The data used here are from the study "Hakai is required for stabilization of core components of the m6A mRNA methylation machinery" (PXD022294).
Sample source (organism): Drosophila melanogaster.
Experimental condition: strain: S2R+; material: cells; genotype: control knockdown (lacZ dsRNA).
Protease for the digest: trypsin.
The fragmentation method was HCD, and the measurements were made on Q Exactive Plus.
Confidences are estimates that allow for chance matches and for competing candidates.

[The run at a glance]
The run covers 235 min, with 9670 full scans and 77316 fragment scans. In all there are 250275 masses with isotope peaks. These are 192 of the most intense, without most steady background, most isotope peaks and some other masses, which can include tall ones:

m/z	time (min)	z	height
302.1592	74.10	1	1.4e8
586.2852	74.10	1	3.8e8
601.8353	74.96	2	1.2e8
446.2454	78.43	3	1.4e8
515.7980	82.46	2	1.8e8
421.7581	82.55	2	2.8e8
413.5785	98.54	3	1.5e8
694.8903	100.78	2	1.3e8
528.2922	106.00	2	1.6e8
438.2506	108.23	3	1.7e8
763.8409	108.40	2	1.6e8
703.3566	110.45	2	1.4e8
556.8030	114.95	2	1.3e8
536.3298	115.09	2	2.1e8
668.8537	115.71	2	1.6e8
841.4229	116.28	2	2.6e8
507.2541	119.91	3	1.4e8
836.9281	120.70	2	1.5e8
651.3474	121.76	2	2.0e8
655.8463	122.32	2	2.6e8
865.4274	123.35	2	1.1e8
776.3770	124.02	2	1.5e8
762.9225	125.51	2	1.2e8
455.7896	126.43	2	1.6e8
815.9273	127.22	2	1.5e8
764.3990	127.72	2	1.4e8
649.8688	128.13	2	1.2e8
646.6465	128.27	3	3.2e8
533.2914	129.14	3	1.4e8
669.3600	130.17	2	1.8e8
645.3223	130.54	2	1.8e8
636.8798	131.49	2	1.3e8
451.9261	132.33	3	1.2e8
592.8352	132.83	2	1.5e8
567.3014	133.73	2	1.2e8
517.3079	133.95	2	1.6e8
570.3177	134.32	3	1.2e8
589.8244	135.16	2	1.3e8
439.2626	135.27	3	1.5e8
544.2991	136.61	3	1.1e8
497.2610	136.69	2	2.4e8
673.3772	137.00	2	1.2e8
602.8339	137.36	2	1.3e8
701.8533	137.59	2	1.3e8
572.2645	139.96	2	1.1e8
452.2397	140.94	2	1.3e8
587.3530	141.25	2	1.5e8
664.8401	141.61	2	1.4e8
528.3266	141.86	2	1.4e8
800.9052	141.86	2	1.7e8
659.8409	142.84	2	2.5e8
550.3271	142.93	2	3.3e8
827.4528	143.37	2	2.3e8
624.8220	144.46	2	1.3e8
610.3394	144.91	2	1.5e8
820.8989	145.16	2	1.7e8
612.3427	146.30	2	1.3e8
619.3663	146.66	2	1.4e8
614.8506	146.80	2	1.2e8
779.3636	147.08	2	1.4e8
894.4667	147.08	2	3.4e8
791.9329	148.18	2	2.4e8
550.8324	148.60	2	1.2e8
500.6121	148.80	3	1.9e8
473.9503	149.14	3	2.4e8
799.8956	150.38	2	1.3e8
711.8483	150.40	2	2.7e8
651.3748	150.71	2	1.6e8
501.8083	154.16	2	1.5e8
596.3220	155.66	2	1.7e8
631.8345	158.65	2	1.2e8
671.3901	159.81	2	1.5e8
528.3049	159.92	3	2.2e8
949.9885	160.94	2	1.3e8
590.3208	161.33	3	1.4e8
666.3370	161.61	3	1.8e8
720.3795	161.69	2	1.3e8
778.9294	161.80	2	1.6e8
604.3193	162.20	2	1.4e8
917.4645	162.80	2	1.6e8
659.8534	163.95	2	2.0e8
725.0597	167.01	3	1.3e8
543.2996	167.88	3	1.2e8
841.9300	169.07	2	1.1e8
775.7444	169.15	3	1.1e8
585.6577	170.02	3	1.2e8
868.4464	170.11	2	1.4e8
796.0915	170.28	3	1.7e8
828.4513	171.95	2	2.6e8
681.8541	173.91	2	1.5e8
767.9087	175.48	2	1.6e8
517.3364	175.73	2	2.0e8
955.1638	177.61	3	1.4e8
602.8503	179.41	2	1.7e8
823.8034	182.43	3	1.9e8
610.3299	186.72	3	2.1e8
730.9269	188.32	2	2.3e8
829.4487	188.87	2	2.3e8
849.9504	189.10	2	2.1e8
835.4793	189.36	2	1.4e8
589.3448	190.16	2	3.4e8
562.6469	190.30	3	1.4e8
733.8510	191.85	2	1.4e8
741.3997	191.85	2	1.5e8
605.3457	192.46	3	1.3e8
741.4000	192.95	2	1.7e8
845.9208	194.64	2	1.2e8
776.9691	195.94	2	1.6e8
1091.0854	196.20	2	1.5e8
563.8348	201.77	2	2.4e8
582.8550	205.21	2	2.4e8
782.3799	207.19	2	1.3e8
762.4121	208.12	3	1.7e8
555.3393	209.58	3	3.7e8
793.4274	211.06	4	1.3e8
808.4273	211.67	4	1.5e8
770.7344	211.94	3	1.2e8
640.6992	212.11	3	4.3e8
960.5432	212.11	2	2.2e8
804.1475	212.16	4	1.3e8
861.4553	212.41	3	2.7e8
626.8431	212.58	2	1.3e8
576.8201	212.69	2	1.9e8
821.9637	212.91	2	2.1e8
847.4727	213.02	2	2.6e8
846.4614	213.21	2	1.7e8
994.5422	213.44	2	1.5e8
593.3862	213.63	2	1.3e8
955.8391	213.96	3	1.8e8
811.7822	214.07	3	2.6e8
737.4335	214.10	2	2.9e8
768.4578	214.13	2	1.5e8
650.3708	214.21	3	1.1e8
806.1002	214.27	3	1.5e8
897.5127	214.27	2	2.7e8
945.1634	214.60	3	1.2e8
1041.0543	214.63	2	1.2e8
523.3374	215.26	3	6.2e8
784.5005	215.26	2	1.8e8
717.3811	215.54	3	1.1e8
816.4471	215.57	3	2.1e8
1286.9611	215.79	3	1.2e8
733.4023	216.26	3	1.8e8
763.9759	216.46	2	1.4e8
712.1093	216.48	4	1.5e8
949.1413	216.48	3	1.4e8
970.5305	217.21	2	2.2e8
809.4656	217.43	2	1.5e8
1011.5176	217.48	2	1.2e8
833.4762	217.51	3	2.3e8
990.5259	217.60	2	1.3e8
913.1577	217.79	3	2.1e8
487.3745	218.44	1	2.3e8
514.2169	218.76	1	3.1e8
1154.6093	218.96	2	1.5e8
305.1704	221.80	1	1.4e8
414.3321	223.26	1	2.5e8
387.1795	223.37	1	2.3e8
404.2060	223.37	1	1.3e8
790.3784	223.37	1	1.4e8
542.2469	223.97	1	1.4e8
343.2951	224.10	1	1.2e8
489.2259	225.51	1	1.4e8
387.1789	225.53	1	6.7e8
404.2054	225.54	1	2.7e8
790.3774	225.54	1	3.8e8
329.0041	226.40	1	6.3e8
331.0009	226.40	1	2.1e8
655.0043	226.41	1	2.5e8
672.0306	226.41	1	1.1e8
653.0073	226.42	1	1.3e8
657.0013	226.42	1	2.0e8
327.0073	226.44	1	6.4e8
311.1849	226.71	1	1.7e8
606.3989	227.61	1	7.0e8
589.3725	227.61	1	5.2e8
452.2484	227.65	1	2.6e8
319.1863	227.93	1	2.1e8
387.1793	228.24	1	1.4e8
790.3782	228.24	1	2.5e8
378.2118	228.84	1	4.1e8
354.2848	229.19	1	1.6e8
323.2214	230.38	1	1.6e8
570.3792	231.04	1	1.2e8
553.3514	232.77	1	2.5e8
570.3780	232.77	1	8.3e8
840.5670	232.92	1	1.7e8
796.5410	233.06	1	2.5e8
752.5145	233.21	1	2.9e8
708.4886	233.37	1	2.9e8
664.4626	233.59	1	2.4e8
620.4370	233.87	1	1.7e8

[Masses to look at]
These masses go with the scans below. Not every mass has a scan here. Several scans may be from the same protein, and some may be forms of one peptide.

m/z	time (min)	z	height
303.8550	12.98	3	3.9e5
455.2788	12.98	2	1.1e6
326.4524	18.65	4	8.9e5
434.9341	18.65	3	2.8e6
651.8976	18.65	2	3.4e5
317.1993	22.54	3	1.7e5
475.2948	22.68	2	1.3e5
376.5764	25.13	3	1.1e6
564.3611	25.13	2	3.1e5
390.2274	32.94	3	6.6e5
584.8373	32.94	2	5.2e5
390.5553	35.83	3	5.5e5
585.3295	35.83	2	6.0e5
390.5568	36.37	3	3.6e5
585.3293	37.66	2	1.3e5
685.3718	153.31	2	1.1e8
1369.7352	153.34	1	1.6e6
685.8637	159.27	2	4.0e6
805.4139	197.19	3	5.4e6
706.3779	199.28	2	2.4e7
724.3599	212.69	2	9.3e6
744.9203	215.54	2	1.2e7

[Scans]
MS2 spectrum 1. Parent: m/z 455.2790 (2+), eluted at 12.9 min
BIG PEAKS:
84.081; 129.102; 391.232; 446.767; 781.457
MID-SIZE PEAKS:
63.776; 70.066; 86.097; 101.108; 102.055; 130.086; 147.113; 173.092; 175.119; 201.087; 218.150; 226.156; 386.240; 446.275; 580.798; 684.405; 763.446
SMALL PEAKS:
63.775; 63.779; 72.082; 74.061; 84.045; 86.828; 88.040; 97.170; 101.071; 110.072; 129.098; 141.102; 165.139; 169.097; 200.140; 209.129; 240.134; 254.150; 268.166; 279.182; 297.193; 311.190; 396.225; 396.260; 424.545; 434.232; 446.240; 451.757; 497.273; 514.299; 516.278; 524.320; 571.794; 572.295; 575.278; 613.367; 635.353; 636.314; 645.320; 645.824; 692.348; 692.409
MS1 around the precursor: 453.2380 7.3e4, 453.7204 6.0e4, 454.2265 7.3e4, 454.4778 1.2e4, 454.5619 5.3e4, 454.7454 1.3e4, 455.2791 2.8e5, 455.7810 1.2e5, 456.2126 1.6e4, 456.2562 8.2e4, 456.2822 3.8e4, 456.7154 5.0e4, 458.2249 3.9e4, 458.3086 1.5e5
First choice: KPAVQPAAK
Confidence: very strong
Runners-up: none
Source protein: Nopp140, isoform E (Nopp140, M9PFZ1)
Fragment annotation: Imm-P (70.066), Imm-V (72.082), Imm-Q-17 (84.045), Imm-K-17 (84.081), Imm-Q (101.071), a1 (101.108), y1-18 (129.102), y1-17 (130.086), PA-28 internal (141.102), y1 (147.113), PA internal (169.097), y2-18 (200.140), b2-17 (209.129), y2 (218.150), b2 (226.156), PAA internal (240.134), b5-17^2+ (254.150), PAV internal (268.166), b3-18 (279.182), b3 (297.193), b6^2+ (311.190), y4 (386.240), y8^2+ (391.232), PAVQ internal (396.225), b4 (396.260), precursor-18^2+ (446.275), precursor-17^2+ (446.767), y5-17 (497.273), y5 (514.299), b5 (524.320), y6 (613.367), y7 (684.405), b7 (692.409), b8 (763.446), y8 (781.457)

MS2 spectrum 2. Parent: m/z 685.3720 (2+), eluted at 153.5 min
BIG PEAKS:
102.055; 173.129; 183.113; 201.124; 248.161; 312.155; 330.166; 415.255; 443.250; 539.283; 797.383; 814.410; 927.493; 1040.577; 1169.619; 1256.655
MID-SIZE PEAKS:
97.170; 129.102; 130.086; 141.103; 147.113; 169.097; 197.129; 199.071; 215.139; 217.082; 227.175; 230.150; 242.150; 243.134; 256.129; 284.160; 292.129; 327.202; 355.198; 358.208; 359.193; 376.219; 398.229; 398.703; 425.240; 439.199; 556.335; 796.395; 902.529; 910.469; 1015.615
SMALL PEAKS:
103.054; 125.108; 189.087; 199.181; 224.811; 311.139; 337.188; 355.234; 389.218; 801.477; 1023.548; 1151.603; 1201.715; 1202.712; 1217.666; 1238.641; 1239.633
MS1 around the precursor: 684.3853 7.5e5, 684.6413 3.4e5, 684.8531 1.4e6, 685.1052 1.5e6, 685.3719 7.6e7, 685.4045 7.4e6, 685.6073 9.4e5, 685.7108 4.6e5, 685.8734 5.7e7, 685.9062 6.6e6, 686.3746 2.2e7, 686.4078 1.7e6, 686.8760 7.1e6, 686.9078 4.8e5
First choice: LSEILQFYQTK
Confidence: very strong
Runners-up: none
Source protein: Nopp140, isoform E (Nopp140, M9PFZ1)
Fragment annotation: Imm-E (102.055), y1-18 (129.102), y1-17 (130.086), y1 (147.113), a2 (173.129), b2-18 (183.113), SE-28 internal (189.087), SE-18 internal (199.071), IL-28 internal (199.181), b2 (201.124), EI-28 internal (215.139), SE internal (217.082), IL internal (227.175), y2-18 (230.150), LQ internal (242.150), EI internal (243.134), y2 (248.161), YQ internal (292.129), FY internal (311.139), b3-18 (312.155), b3 (330.166), ILQ internal (355.234), y3-18 (358.208), y3-17 (359.193), y3 (376.219), LQF internal (389.218), y6-18^2+ (398.703), a4 (415.255), b4-18 (425.240), QFY internal (439.199), b4 (443.250), y4 (539.283), b5 (556.335), y6-18 (796.395), y6-17 (797.383), y6 (814.410), y7-17 (910.469), y7 (927.493), y8-17 (1023.548), y8 (1040.577), y9-18 (1151.603), y9 (1169.619), y10-18 (1238.641), y10-17 (1239.633), y10 (1256.655)

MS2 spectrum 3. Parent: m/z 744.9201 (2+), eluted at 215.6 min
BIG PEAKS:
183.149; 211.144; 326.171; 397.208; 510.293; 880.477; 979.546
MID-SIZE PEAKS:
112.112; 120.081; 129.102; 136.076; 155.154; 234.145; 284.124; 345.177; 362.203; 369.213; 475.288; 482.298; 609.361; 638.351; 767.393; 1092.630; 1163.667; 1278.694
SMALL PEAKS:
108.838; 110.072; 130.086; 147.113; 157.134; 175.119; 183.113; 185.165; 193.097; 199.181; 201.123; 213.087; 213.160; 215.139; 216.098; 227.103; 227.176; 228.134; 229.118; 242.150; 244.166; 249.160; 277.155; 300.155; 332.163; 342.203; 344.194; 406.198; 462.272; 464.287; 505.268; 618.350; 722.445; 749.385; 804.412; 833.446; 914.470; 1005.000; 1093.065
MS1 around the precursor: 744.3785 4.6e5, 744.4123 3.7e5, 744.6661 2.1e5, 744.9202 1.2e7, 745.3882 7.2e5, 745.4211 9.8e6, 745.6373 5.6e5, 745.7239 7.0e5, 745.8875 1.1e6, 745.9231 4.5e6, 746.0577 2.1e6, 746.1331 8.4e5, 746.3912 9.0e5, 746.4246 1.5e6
First choice: [+26.0157]-IADAIVLEYLQSK
Confidence: strong
Runners-up: none
Source protein: Nopp140, isoform E (Nopp140, M9PFZ1)
Fragment annotation: a1 (112.112), y1-18 (129.102), y1-17 (130.086), Imm-Y (136.076), y1 (147.113), a2 (183.149), IV-28 internal (185.165), b2 (211.144), IV internal (213.160), QS internal (216.098), y2 (234.145), LQ internal (242.150), YL-28 internal (249.160), YL internal (277.155), DAI internal (300.155), b3 (326.171), VLE internal (342.203), y3-18 (344.194), y3-17 (345.177), y3 (362.203), a4 (369.213), b4 (397.208), LEY internal (406.198), y4 (475.288), a5 (482.298), VLEY internal (505.268), b5 (510.293), b6 (609.361), y5 (638.351), b7 (722.445), y6-18 (749.385), y6 (767.393), y7 (880.477), y8 (979.546), y9 (1092.630), y10 (1163.667), y11 (1278.694)

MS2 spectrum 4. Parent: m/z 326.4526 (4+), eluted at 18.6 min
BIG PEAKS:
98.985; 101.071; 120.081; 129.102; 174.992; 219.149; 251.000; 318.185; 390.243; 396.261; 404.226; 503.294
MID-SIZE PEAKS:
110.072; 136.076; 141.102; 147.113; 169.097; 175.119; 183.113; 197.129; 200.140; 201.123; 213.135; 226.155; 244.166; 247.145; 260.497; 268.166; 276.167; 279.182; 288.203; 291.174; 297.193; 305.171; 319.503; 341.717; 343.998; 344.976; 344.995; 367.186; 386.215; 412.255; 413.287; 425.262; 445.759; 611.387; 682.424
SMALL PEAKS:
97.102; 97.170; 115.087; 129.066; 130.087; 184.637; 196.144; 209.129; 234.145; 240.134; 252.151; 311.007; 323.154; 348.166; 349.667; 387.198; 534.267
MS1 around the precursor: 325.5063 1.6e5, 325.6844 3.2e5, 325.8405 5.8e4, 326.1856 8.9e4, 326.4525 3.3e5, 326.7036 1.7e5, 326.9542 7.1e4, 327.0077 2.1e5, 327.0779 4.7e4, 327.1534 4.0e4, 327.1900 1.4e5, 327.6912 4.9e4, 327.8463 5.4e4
Relative to scan 1, this peptide measures about 393.24 Da heavier. The peaks in common include that scan's b2, b3, b4 and y1. Shifted by that mass: that scan's y2 to 611.387 (y6 here).
First choice: KPAVQPAAKPAPK
Confidence: very strong
Runners-up: none
Source protein: Nopp140, isoform E (Nopp140, M9PFZ1)
Fragment annotation: Imm-Q (101.071), y1-18 (129.102), y1-17 (130.087), y1 (147.113), b2-17 (209.129), b2 (226.155), y2 (244.166), y8^3+ (260.497), b3-18 (279.182), b3 (297.193), y7^2+ (341.717), y8^2+ (390.243), b4 (396.261), y4 (412.255), y9-17^2+ (445.759), y6 (611.387), y7 (682.424)

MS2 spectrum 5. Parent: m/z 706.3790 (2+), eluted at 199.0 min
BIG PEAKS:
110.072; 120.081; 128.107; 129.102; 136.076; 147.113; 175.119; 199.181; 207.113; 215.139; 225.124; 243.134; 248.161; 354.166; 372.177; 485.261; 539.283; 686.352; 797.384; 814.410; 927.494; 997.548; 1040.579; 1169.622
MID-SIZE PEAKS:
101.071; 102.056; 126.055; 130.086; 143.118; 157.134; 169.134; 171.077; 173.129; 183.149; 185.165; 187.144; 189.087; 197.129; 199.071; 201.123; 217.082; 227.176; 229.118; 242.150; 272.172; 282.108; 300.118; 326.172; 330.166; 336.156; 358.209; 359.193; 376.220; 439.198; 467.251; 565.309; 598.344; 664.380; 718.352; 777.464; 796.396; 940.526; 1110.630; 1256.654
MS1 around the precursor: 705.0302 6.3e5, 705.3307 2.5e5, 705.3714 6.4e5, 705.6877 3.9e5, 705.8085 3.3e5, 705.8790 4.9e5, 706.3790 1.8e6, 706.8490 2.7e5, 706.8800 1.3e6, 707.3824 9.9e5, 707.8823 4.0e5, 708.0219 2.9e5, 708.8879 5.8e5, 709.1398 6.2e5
Relative to scan 2, this peptide measures about 42.01 Da heavier. Recurring here: scan 2's y2, y3, y4, y6, y7, y8, y9 and y10. Moved by the same mass: that scan's b2 to 243.134, b3 to 372.177, b4 to 485.261, b5 to 598.344.
First choice: [+42.0106]-LSEILQFYQTK
Confidence: strong
Runners-up: none
Source protein: Nopp140, isoform E (Nopp140, M9PFZ1)
Fragment annotation: Imm-Q (101.071), Imm-E (102.056), Imm-F (120.081), a1 (128.107), y1-18 (129.102), y1-17 (130.086), Imm-Y (136.076), y1 (147.113), SE-28 internal (189.087), SE-18 internal (199.071), IL-28 internal (199.181), a2 (215.139), SE internal (217.082), b2-18 (225.124), IL internal (227.176), LQ internal (242.150), b2 (243.134), y2 (248.161), SEI internal (330.166), b3-18 (354.166), y3-18 (358.209), y3-17 (359.193), b3 (372.177), y3 (376.220), QFY internal (439.198), b4-18 (467.251), b4 (485.261), y4 (539.283), b5 (598.344), y5 (686.352), y6-18 (796.396), y6-17 (797.384), y6 (814.410), y7 (927.494), y8 (1040.579), y9 (1169.622), y10 (1256.654)

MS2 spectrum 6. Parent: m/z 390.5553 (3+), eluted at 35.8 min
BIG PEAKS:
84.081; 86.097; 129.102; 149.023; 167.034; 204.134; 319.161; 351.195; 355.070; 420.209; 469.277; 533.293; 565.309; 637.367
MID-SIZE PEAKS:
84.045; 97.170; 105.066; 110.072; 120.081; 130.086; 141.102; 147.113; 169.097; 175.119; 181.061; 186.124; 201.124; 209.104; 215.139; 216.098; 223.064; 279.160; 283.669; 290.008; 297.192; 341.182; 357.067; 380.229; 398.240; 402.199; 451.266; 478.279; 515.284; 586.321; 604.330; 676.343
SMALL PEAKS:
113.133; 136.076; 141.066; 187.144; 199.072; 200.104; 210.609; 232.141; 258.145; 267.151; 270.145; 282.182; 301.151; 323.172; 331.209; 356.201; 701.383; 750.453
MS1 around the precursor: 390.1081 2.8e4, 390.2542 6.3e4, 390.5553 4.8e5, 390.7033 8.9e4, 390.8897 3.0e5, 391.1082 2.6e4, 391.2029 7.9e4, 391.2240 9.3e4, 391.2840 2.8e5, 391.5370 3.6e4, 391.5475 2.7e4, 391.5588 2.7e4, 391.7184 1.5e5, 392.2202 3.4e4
First choice: KPATAPALTN[+0.9840]GK
Confidence: very strong
Runners-up: none
Source protein: Nopp140, isoform E (Nopp140, M9PFZ1)
Fragment annotation: Imm-K-17 (84.081), Imm-L/I (86.097), b2-17^2+ (105.066), y1-18 (129.102), y1-17 (130.086), PA-28 internal (141.102), y1 (147.113), PA internal (169.097), y2-18 (186.124), LT-28 internal (187.144), y2 (204.134), y4^2+ (210.609), LT internal (215.139), y5-18^2+ (258.145), y5^2+ (267.151), PAT internal (270.145), PAL internal (282.182), b6^2+ (283.669), b3 (297.192), y3-18 (301.151), y3 (319.161), PATA internal (341.182), y7^2+ (351.195), b4-18 (380.229), b4 (398.240), y4-18 (402.199), y4 (420.209), b5-18 (451.266), b5 (469.277), y5-18 (515.284), y5 (533.293), y6-18 (586.321), y6 (604.330), b7 (637.367), y7 (701.383), b8 (750.453)

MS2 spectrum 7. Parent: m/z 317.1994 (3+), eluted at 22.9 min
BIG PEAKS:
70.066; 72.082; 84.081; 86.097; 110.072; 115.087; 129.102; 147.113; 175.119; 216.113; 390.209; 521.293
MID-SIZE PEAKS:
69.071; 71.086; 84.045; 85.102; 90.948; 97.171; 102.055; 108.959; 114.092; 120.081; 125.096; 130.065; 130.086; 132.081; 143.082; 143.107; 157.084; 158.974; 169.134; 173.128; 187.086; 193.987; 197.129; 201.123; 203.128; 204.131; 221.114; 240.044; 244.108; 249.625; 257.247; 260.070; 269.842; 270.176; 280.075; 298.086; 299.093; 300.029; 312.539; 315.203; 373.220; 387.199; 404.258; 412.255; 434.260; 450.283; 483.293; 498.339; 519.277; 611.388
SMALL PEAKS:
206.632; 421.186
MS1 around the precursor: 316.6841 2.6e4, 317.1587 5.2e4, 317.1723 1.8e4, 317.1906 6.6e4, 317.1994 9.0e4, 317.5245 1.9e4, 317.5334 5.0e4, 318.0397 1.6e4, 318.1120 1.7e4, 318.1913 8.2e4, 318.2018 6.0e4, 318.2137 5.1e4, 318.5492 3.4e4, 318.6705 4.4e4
First choice: AAPVKAPPAK
Confidence: very strong
Runners-up: none
Source protein: Nopp140, isoform E (Nopp140, M9PFZ1)
Fragment annotation: Imm-P (70.066), Imm-V (72.082), Imm-K-17 (84.081), a2 (115.087), y1-18 (129.102), y1-17 (130.086), b2 (143.082), y1 (147.113), y2-17 (201.123), y4^2+ (206.632), y8^3+ (269.842), y3 (315.203), y8^2+ (404.258), y4 (412.255), y5 (483.293), y6 (611.388)

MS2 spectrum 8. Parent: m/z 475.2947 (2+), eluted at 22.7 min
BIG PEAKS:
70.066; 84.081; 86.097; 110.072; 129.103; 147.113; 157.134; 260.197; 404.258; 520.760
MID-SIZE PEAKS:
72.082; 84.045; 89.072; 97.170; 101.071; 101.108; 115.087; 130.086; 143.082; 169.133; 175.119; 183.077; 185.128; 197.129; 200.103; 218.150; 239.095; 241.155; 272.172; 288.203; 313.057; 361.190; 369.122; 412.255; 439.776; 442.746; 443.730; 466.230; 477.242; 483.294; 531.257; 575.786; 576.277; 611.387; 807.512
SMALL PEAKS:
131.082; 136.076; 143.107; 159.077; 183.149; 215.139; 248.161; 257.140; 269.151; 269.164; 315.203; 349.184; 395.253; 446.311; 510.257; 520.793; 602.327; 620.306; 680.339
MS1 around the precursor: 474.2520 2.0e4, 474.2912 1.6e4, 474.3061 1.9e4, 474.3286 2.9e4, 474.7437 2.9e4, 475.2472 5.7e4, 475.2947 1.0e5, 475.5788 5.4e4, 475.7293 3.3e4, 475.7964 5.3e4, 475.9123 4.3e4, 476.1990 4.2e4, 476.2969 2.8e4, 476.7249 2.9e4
The same neutral mass as scan 7, in a different charge state and at about the same time. Shared peaks include that scan's b2, y1, y3, y4, y5, y6 and y8^2+.
First choice: AAPVKAPPAK
Confidence: very strong
Runners-up: none
Source protein: Nopp140, isoform E (Nopp140, M9PFZ1)
Fragment annotation: Imm-P (70.066), Imm-V (72.082), Imm-K-17 (84.081), Imm-K (101.108), a2 (115.087), y1-18 (129.103), y1-17 (130.086), b2 (143.082), y1 (147.113), y2 (218.150), y3 (315.203), y8^2+ (404.258), y4 (412.255), y9^2+ (439.776), y5 (483.294), y6 (611.387), y8 (807.512)

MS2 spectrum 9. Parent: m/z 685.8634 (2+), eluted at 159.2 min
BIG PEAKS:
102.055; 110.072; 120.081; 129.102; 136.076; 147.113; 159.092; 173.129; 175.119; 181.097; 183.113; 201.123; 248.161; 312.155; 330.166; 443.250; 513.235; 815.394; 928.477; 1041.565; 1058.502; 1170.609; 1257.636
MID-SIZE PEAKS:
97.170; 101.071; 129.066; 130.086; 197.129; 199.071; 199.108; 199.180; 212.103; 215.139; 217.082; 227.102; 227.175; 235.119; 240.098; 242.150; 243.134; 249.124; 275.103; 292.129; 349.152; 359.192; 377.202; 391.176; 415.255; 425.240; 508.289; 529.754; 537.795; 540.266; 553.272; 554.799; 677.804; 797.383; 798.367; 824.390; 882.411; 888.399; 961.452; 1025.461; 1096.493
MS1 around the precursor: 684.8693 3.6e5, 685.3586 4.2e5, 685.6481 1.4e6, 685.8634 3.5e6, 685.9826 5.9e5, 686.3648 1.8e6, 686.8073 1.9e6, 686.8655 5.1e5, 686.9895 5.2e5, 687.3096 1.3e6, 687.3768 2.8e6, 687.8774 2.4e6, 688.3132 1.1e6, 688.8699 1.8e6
Compared with scan 2, this peptide measures about 0.98 Da heavier. The peaks in common include scan 2's b2, b3, b4, y1 and y2. Moved by the same mass: that scan's y3 to 377.202, y4 to 540.266, y6 to 815.394, y7 to 928.477, y8 to 1041.565.
First choice: LSEILQFYQ[+0.9840]TK
Confidence: very strong
Runners-up: none
Source protein: Nopp140, isoform E (Nopp140, M9PFZ1)
Fragment annotation: Imm-Q (101.071), Imm-E (102.055), Imm-F (120.081), y1-18 (129.102), y1-17 (130.086), Imm-Y (136.076), y1 (147.113), a2 (173.129), b2-18 (183.113), SE-18 internal (199.071), IL-28 internal (199.180), b2 (201.123), EI-28 internal (215.139), SE internal (217.082), IL internal (227.175), LQ internal (242.150), EI internal (243.134), y2 (248.161), b3-18 (312.155), b3 (330.166), y3-18 (359.192), y3 (377.202), a4 (415.255), b4-18 (425.240), b4 (443.250), y4 (540.266), y6-18 (797.383), y6-17 (798.367), y6 (815.394), y7 (928.477), y8 (1041.565), y9 (1170.609), y10 (1257.636)

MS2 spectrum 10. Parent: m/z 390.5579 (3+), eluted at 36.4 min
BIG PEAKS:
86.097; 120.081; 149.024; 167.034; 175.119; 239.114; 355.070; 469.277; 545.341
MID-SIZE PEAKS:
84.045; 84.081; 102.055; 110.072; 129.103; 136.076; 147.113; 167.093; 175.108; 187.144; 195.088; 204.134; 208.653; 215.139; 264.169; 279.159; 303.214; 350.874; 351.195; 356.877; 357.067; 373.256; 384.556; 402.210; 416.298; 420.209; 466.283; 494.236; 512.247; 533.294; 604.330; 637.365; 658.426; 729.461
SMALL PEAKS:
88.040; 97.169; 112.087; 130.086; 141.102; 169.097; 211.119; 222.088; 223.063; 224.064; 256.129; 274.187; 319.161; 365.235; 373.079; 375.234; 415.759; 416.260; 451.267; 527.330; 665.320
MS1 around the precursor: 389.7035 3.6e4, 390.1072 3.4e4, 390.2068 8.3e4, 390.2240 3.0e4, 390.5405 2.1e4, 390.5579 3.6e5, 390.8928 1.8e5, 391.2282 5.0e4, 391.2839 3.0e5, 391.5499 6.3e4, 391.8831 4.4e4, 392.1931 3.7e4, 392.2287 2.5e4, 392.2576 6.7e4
The same precursor as scan 6. The peaks in common include that scan's b7, y1, y2, y3, y4, y5, y6 and y7^2+.
First choice: KPATAPALTN[+0.9840]GK
Confidence: strong
Runners-up: none
Source protein: Nopp140, isoform E (Nopp140, M9PFZ1)
Fragment annotation: Imm-K-17 (84.081), Imm-L/I (86.097), y1-18 (129.103), y1-17 (130.086), y1 (147.113), y2 (204.134), y3 (319.161), y7^2+ (351.195), precursor-18^3+ (384.556), y4 (420.209), b5-18 (451.267), b5 (469.277), y5 (533.294), y6 (604.330), b7 (637.365)

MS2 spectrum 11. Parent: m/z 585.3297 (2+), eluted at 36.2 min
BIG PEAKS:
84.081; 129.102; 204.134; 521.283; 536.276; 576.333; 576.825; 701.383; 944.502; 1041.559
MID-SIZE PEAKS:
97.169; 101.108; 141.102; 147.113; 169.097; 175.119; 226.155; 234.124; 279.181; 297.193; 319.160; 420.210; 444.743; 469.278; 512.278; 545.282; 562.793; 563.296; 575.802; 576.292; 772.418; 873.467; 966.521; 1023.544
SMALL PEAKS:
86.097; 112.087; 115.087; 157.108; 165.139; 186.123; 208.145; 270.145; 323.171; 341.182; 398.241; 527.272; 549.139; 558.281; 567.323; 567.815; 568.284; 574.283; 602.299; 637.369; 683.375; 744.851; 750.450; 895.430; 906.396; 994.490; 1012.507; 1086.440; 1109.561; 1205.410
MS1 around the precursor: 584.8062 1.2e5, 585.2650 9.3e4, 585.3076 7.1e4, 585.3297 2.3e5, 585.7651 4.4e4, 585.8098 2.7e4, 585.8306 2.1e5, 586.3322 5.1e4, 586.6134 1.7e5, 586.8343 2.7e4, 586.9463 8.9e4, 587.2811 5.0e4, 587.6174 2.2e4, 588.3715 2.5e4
Same neutral mass as scan 6, at another charge and at about the same time. The peaks in common include that scan's b5, b7, b8, y1, y2, y3, y4 and y7.
First choice: KPATAPALTN[+0.9840]GK
Confidence: very strong
Runners-up: none
Source protein: Nopp140, isoform E (Nopp140, M9PFZ1)
Fragment annotation: Imm-K-17 (84.081), Imm-L/I (86.097), a1 (101.108), y1-18 (129.102), PA-28 internal (141.102), y1 (147.113), PA internal (169.097), y2-18 (186.123), y2 (204.134), b2-18 (208.145), b2 (226.155), PAT internal (270.145), b3-18 (279.181), b3 (297.193), y3 (319.160), PATA internal (341.182), b4 (398.241), y4 (420.210), b5 (469.278), b11^2+ (512.278), y11^2+ (521.283), b7 (637.369), y7-18 (683.375), y7 (701.383), b8 (750.450), y8 (772.418), y9 (873.467), y10 (944.502), b10 (966.521), b11 (1023.544), y11 (1041.559)

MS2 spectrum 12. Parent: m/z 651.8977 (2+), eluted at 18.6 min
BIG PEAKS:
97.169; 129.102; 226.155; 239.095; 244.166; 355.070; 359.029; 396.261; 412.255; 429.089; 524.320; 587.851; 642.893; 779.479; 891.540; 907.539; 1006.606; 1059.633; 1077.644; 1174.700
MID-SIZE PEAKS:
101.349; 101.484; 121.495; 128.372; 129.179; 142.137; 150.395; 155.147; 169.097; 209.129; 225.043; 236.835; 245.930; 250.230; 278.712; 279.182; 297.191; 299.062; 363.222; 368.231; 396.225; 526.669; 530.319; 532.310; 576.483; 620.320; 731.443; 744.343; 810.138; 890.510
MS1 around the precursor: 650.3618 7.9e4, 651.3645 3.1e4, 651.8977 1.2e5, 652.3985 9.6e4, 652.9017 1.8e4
Same neutral mass as scan 4, in a different charge state and at about the same time. The peaks in common include scan 4's b2, b3, b4, y2 and y4.
First choice: KPAVQPAAKPAPK
Confidence: very strong
Runners-up: none
Source protein: Nopp140, isoform E (Nopp140, M9PFZ1)
Fragment annotation: y1-18 (129.102), PA internal (169.097), b2-17 (209.129), b2 (226.155), y2 (244.166), b3-18 (279.182), b3 (297.191), PAAK internal (368.231), PAVQ internal (396.225), b4 (396.261), y4 (412.255), b5 (524.320), b11^2+ (530.319), y12^2+ (587.851), precursor-18^2+ (642.893), y8 (779.479), y9-17 (890.510), b9 (891.540), y9 (907.539), y10 (1006.606), b11 (1059.633), y11 (1077.644), y12 (1174.700)

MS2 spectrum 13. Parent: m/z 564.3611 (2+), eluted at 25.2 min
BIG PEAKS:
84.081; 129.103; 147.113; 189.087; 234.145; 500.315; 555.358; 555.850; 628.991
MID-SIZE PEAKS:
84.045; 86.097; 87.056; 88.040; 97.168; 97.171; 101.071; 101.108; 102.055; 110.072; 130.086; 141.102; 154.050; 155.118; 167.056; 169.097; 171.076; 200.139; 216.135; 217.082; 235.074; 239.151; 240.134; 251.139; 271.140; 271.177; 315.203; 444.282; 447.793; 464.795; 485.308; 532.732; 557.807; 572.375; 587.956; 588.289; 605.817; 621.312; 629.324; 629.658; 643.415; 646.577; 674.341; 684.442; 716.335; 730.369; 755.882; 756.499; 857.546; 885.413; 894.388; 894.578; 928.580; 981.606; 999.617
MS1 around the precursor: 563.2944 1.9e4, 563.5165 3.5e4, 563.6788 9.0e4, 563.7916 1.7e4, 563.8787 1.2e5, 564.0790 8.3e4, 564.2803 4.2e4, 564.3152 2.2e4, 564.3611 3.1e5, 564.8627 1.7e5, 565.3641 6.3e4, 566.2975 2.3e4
First choice: KAATLAKPISK
Confidence: very strong
Runners-up: none
Source protein: Nopp140, isoform E (Nopp140, M9PFZ1)
Fragment annotation: Imm-K-17 (84.081), Imm-L/I (86.097), a1 (101.108), y1-18 (129.103), y1-17 (130.086), y1 (147.113), b2 (200.139), y2-18 (216.135), y2 (234.145), b3 (271.177), y4 (444.282), b9^2+ (447.793), y9^2+ (464.795), b5 (485.308), y10^2+ (500.315), precursor-18^2+ (555.358), precursor-17^2+ (555.850), y5 (572.375), y6 (643.415), b7 (684.442), y7 (756.499), y8 (857.546), b9 (894.578), y9 (928.580), b10 (981.606), y10 (999.617)

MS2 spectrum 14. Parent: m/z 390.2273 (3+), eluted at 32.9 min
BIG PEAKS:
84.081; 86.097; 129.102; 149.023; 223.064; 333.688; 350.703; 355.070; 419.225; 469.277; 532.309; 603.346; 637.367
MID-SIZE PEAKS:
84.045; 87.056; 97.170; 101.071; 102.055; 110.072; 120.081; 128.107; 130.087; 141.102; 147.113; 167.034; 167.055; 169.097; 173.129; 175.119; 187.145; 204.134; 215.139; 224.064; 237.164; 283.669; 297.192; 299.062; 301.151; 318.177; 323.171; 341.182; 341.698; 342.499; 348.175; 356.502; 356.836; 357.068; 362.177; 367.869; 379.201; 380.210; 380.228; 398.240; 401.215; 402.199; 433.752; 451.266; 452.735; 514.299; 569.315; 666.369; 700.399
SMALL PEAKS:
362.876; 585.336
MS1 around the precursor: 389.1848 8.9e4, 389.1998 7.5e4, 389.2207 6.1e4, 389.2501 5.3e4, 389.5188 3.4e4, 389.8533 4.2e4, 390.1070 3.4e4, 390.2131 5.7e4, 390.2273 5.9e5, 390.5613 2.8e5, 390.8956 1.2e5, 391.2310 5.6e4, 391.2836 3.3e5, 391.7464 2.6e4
Relative to scan 6, the neutral mass is about 0.98 Da lighter. Recurring here: that scan's b3, b4, b5, b6^2+, b7, y1 and y2. Shifted by that mass: that scan's y3 to 318.177, y4 to 419.225, y5 to 532.309, y6 to 603.346, y7 to 700.399.
First choice: KPATAPALTNGK
Confidence: very strong
Runners-up: none
Source protein: Nopp140, isoform E (Nopp140, M9PFZ1)
Fragment annotation: Imm-K-17 (84.081), Imm-L/I (86.097), Imm-N (87.056), y1-18 (129.102), y1-17 (130.087), PA-28 internal (141.102), y1 (147.113), PA internal (169.097), LT-28 internal (187.145), y2 (204.134), LT internal (215.139), b6^2+ (283.669), b3 (297.192), y3-17 (301.151), y3 (318.177), PATA internal (341.182), y7-18^2+ (341.698), y7^2+ (350.703), b4-18 (380.228), b4 (398.240), y4-18 (401.215), y4-17 (402.199), y4 (419.225), b5-18 (451.266), b5 (469.277), y5-18 (514.299), y5 (532.309), y6-18 (585.336), y6 (603.346), b7 (637.367), y7 (700.399)

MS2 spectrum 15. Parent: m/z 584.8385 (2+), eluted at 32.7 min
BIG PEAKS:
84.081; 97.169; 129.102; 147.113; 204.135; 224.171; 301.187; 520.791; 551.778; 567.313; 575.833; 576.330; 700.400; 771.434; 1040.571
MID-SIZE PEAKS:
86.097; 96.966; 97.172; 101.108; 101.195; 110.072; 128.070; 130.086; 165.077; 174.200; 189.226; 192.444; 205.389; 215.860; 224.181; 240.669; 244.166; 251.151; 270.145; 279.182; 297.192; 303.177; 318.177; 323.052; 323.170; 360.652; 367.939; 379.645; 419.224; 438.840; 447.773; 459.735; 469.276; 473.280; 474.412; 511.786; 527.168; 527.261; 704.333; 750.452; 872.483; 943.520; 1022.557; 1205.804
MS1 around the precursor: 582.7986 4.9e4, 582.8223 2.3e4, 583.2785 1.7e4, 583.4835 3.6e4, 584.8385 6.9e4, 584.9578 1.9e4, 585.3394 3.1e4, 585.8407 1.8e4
The same neutral mass as scan 14, in a different charge state and at about the same time. Recurring here: that scan's b3, b5, y1, y2, y3, y4 and y7.
First choice: KPATAPALTNGK
Confidence: very strong
Runners-up: none
Source protein: Nopp140, isoform E (Nopp140, M9PFZ1)
Fragment annotation: Imm-K-17 (84.081), Imm-L/I (86.097), a1 (101.108), y1-18 (129.102), y1-17 (130.086), y1 (147.113), y2 (204.135), PAT internal (270.145), b3-18 (279.182), b3 (297.192), y3 (318.177), y4 (419.224), b5 (469.276), b11^2+ (511.786), y11^2+ (520.791), precursor-18^2+ (575.833), precursor-17^2+ (576.330), y7 (700.400), b8 (750.452), y8 (771.434), y9 (872.483), y10 (943.520), b11 (1022.557), y11 (1040.571)

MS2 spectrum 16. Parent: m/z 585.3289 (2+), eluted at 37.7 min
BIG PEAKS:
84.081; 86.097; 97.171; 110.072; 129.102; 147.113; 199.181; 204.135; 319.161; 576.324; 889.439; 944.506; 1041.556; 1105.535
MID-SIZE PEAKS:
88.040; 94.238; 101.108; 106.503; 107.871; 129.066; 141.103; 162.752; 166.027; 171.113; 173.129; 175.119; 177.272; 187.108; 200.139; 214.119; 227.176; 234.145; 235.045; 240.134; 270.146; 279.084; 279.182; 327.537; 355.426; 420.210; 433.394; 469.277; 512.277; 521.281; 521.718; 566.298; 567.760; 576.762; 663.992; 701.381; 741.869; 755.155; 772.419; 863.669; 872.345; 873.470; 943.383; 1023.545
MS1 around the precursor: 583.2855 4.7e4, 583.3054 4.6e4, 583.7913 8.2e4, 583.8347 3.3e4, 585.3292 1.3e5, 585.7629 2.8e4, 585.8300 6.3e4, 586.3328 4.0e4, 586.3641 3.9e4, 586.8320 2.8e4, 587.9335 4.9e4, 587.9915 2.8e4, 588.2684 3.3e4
Same neutral mass as scan 6, at another charge, but 2 min later. The peaks in common include that scan's b5, y1, y2, y3, y4 and y7.
First choice: KPATAPALTN[+0.9840]GK
Confidence: very strong
Runners-up: none
Source protein: Nopp140, isoform E (Nopp140, M9PFZ1)
Fragment annotation: Imm-K-17 (84.081), Imm-L/I (86.097), a1 (101.108), y1-18 (129.102), y1 (147.113), y2-17 (187.108), y2 (204.135), APA internal (240.134), PAT internal (270.146), b3-18 (279.182), y3 (319.161), y4 (420.210), b5 (469.277), b11^2+ (512.277), y11^2+ (521.281), precursor-18^2+ (576.324), y7 (701.381), y8 (772.419), y9 (873.470), y10 (944.506), b11 (1023.545), y11 (1041.556)

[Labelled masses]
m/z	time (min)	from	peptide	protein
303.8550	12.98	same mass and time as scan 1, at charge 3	KPAVQPAAK	Nopp140
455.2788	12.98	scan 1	KPAVQPAAK	Nopp140
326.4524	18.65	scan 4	KPAVQPAAKPAPK	Nopp140
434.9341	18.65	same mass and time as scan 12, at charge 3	KPAVQPAAKPAPK	Nopp140
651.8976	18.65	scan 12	KPAVQPAAKPAPK	Nopp140
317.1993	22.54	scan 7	AAPVKAPPAK	Nopp140
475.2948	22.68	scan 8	AAPVKAPPAK	Nopp140
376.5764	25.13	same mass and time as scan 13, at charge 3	KAATLAKPISK	Nopp140
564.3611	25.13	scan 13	KAATLAKPISK	Nopp140
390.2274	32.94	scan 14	KPATAPALTNGK	Nopp140
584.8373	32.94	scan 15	KPATAPALTNGK	Nopp140
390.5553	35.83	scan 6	KPATAPALTN[+0.9840]GK	Nopp140
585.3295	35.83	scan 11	KPATAPALTN[+0.9840]GK	Nopp140
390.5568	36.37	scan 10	KPATAPALTN[+0.9840]GK	Nopp140
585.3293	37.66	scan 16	KPATAPALTN[+0.9840]GK	Nopp140
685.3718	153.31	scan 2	LSEILQFYQTK	Nopp140
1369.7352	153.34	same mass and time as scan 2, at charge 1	LSEILQFYQTK	Nopp140
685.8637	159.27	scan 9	LSEILQFYQ[+0.9840]TK	Nopp140
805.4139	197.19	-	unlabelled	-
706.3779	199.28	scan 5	[+42.0106]-LSEILQFYQTK	Nopp140
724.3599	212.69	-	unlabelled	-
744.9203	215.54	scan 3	[+26.0157]-IADAIVLEYLQSK	Nopp140

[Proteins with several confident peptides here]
- Scans 1, 2, 3, 4, 5, 6, 7, 8, 9, 10, 11, 12, 13, 14, 15 and 16: 7 peptides of Nopp140, isoform E (Nopp140, M9PFZ1). These scans cover residues 7-19, 43-53, 84-95, 147-156, 240-252 and 299-309 of its 773 residues.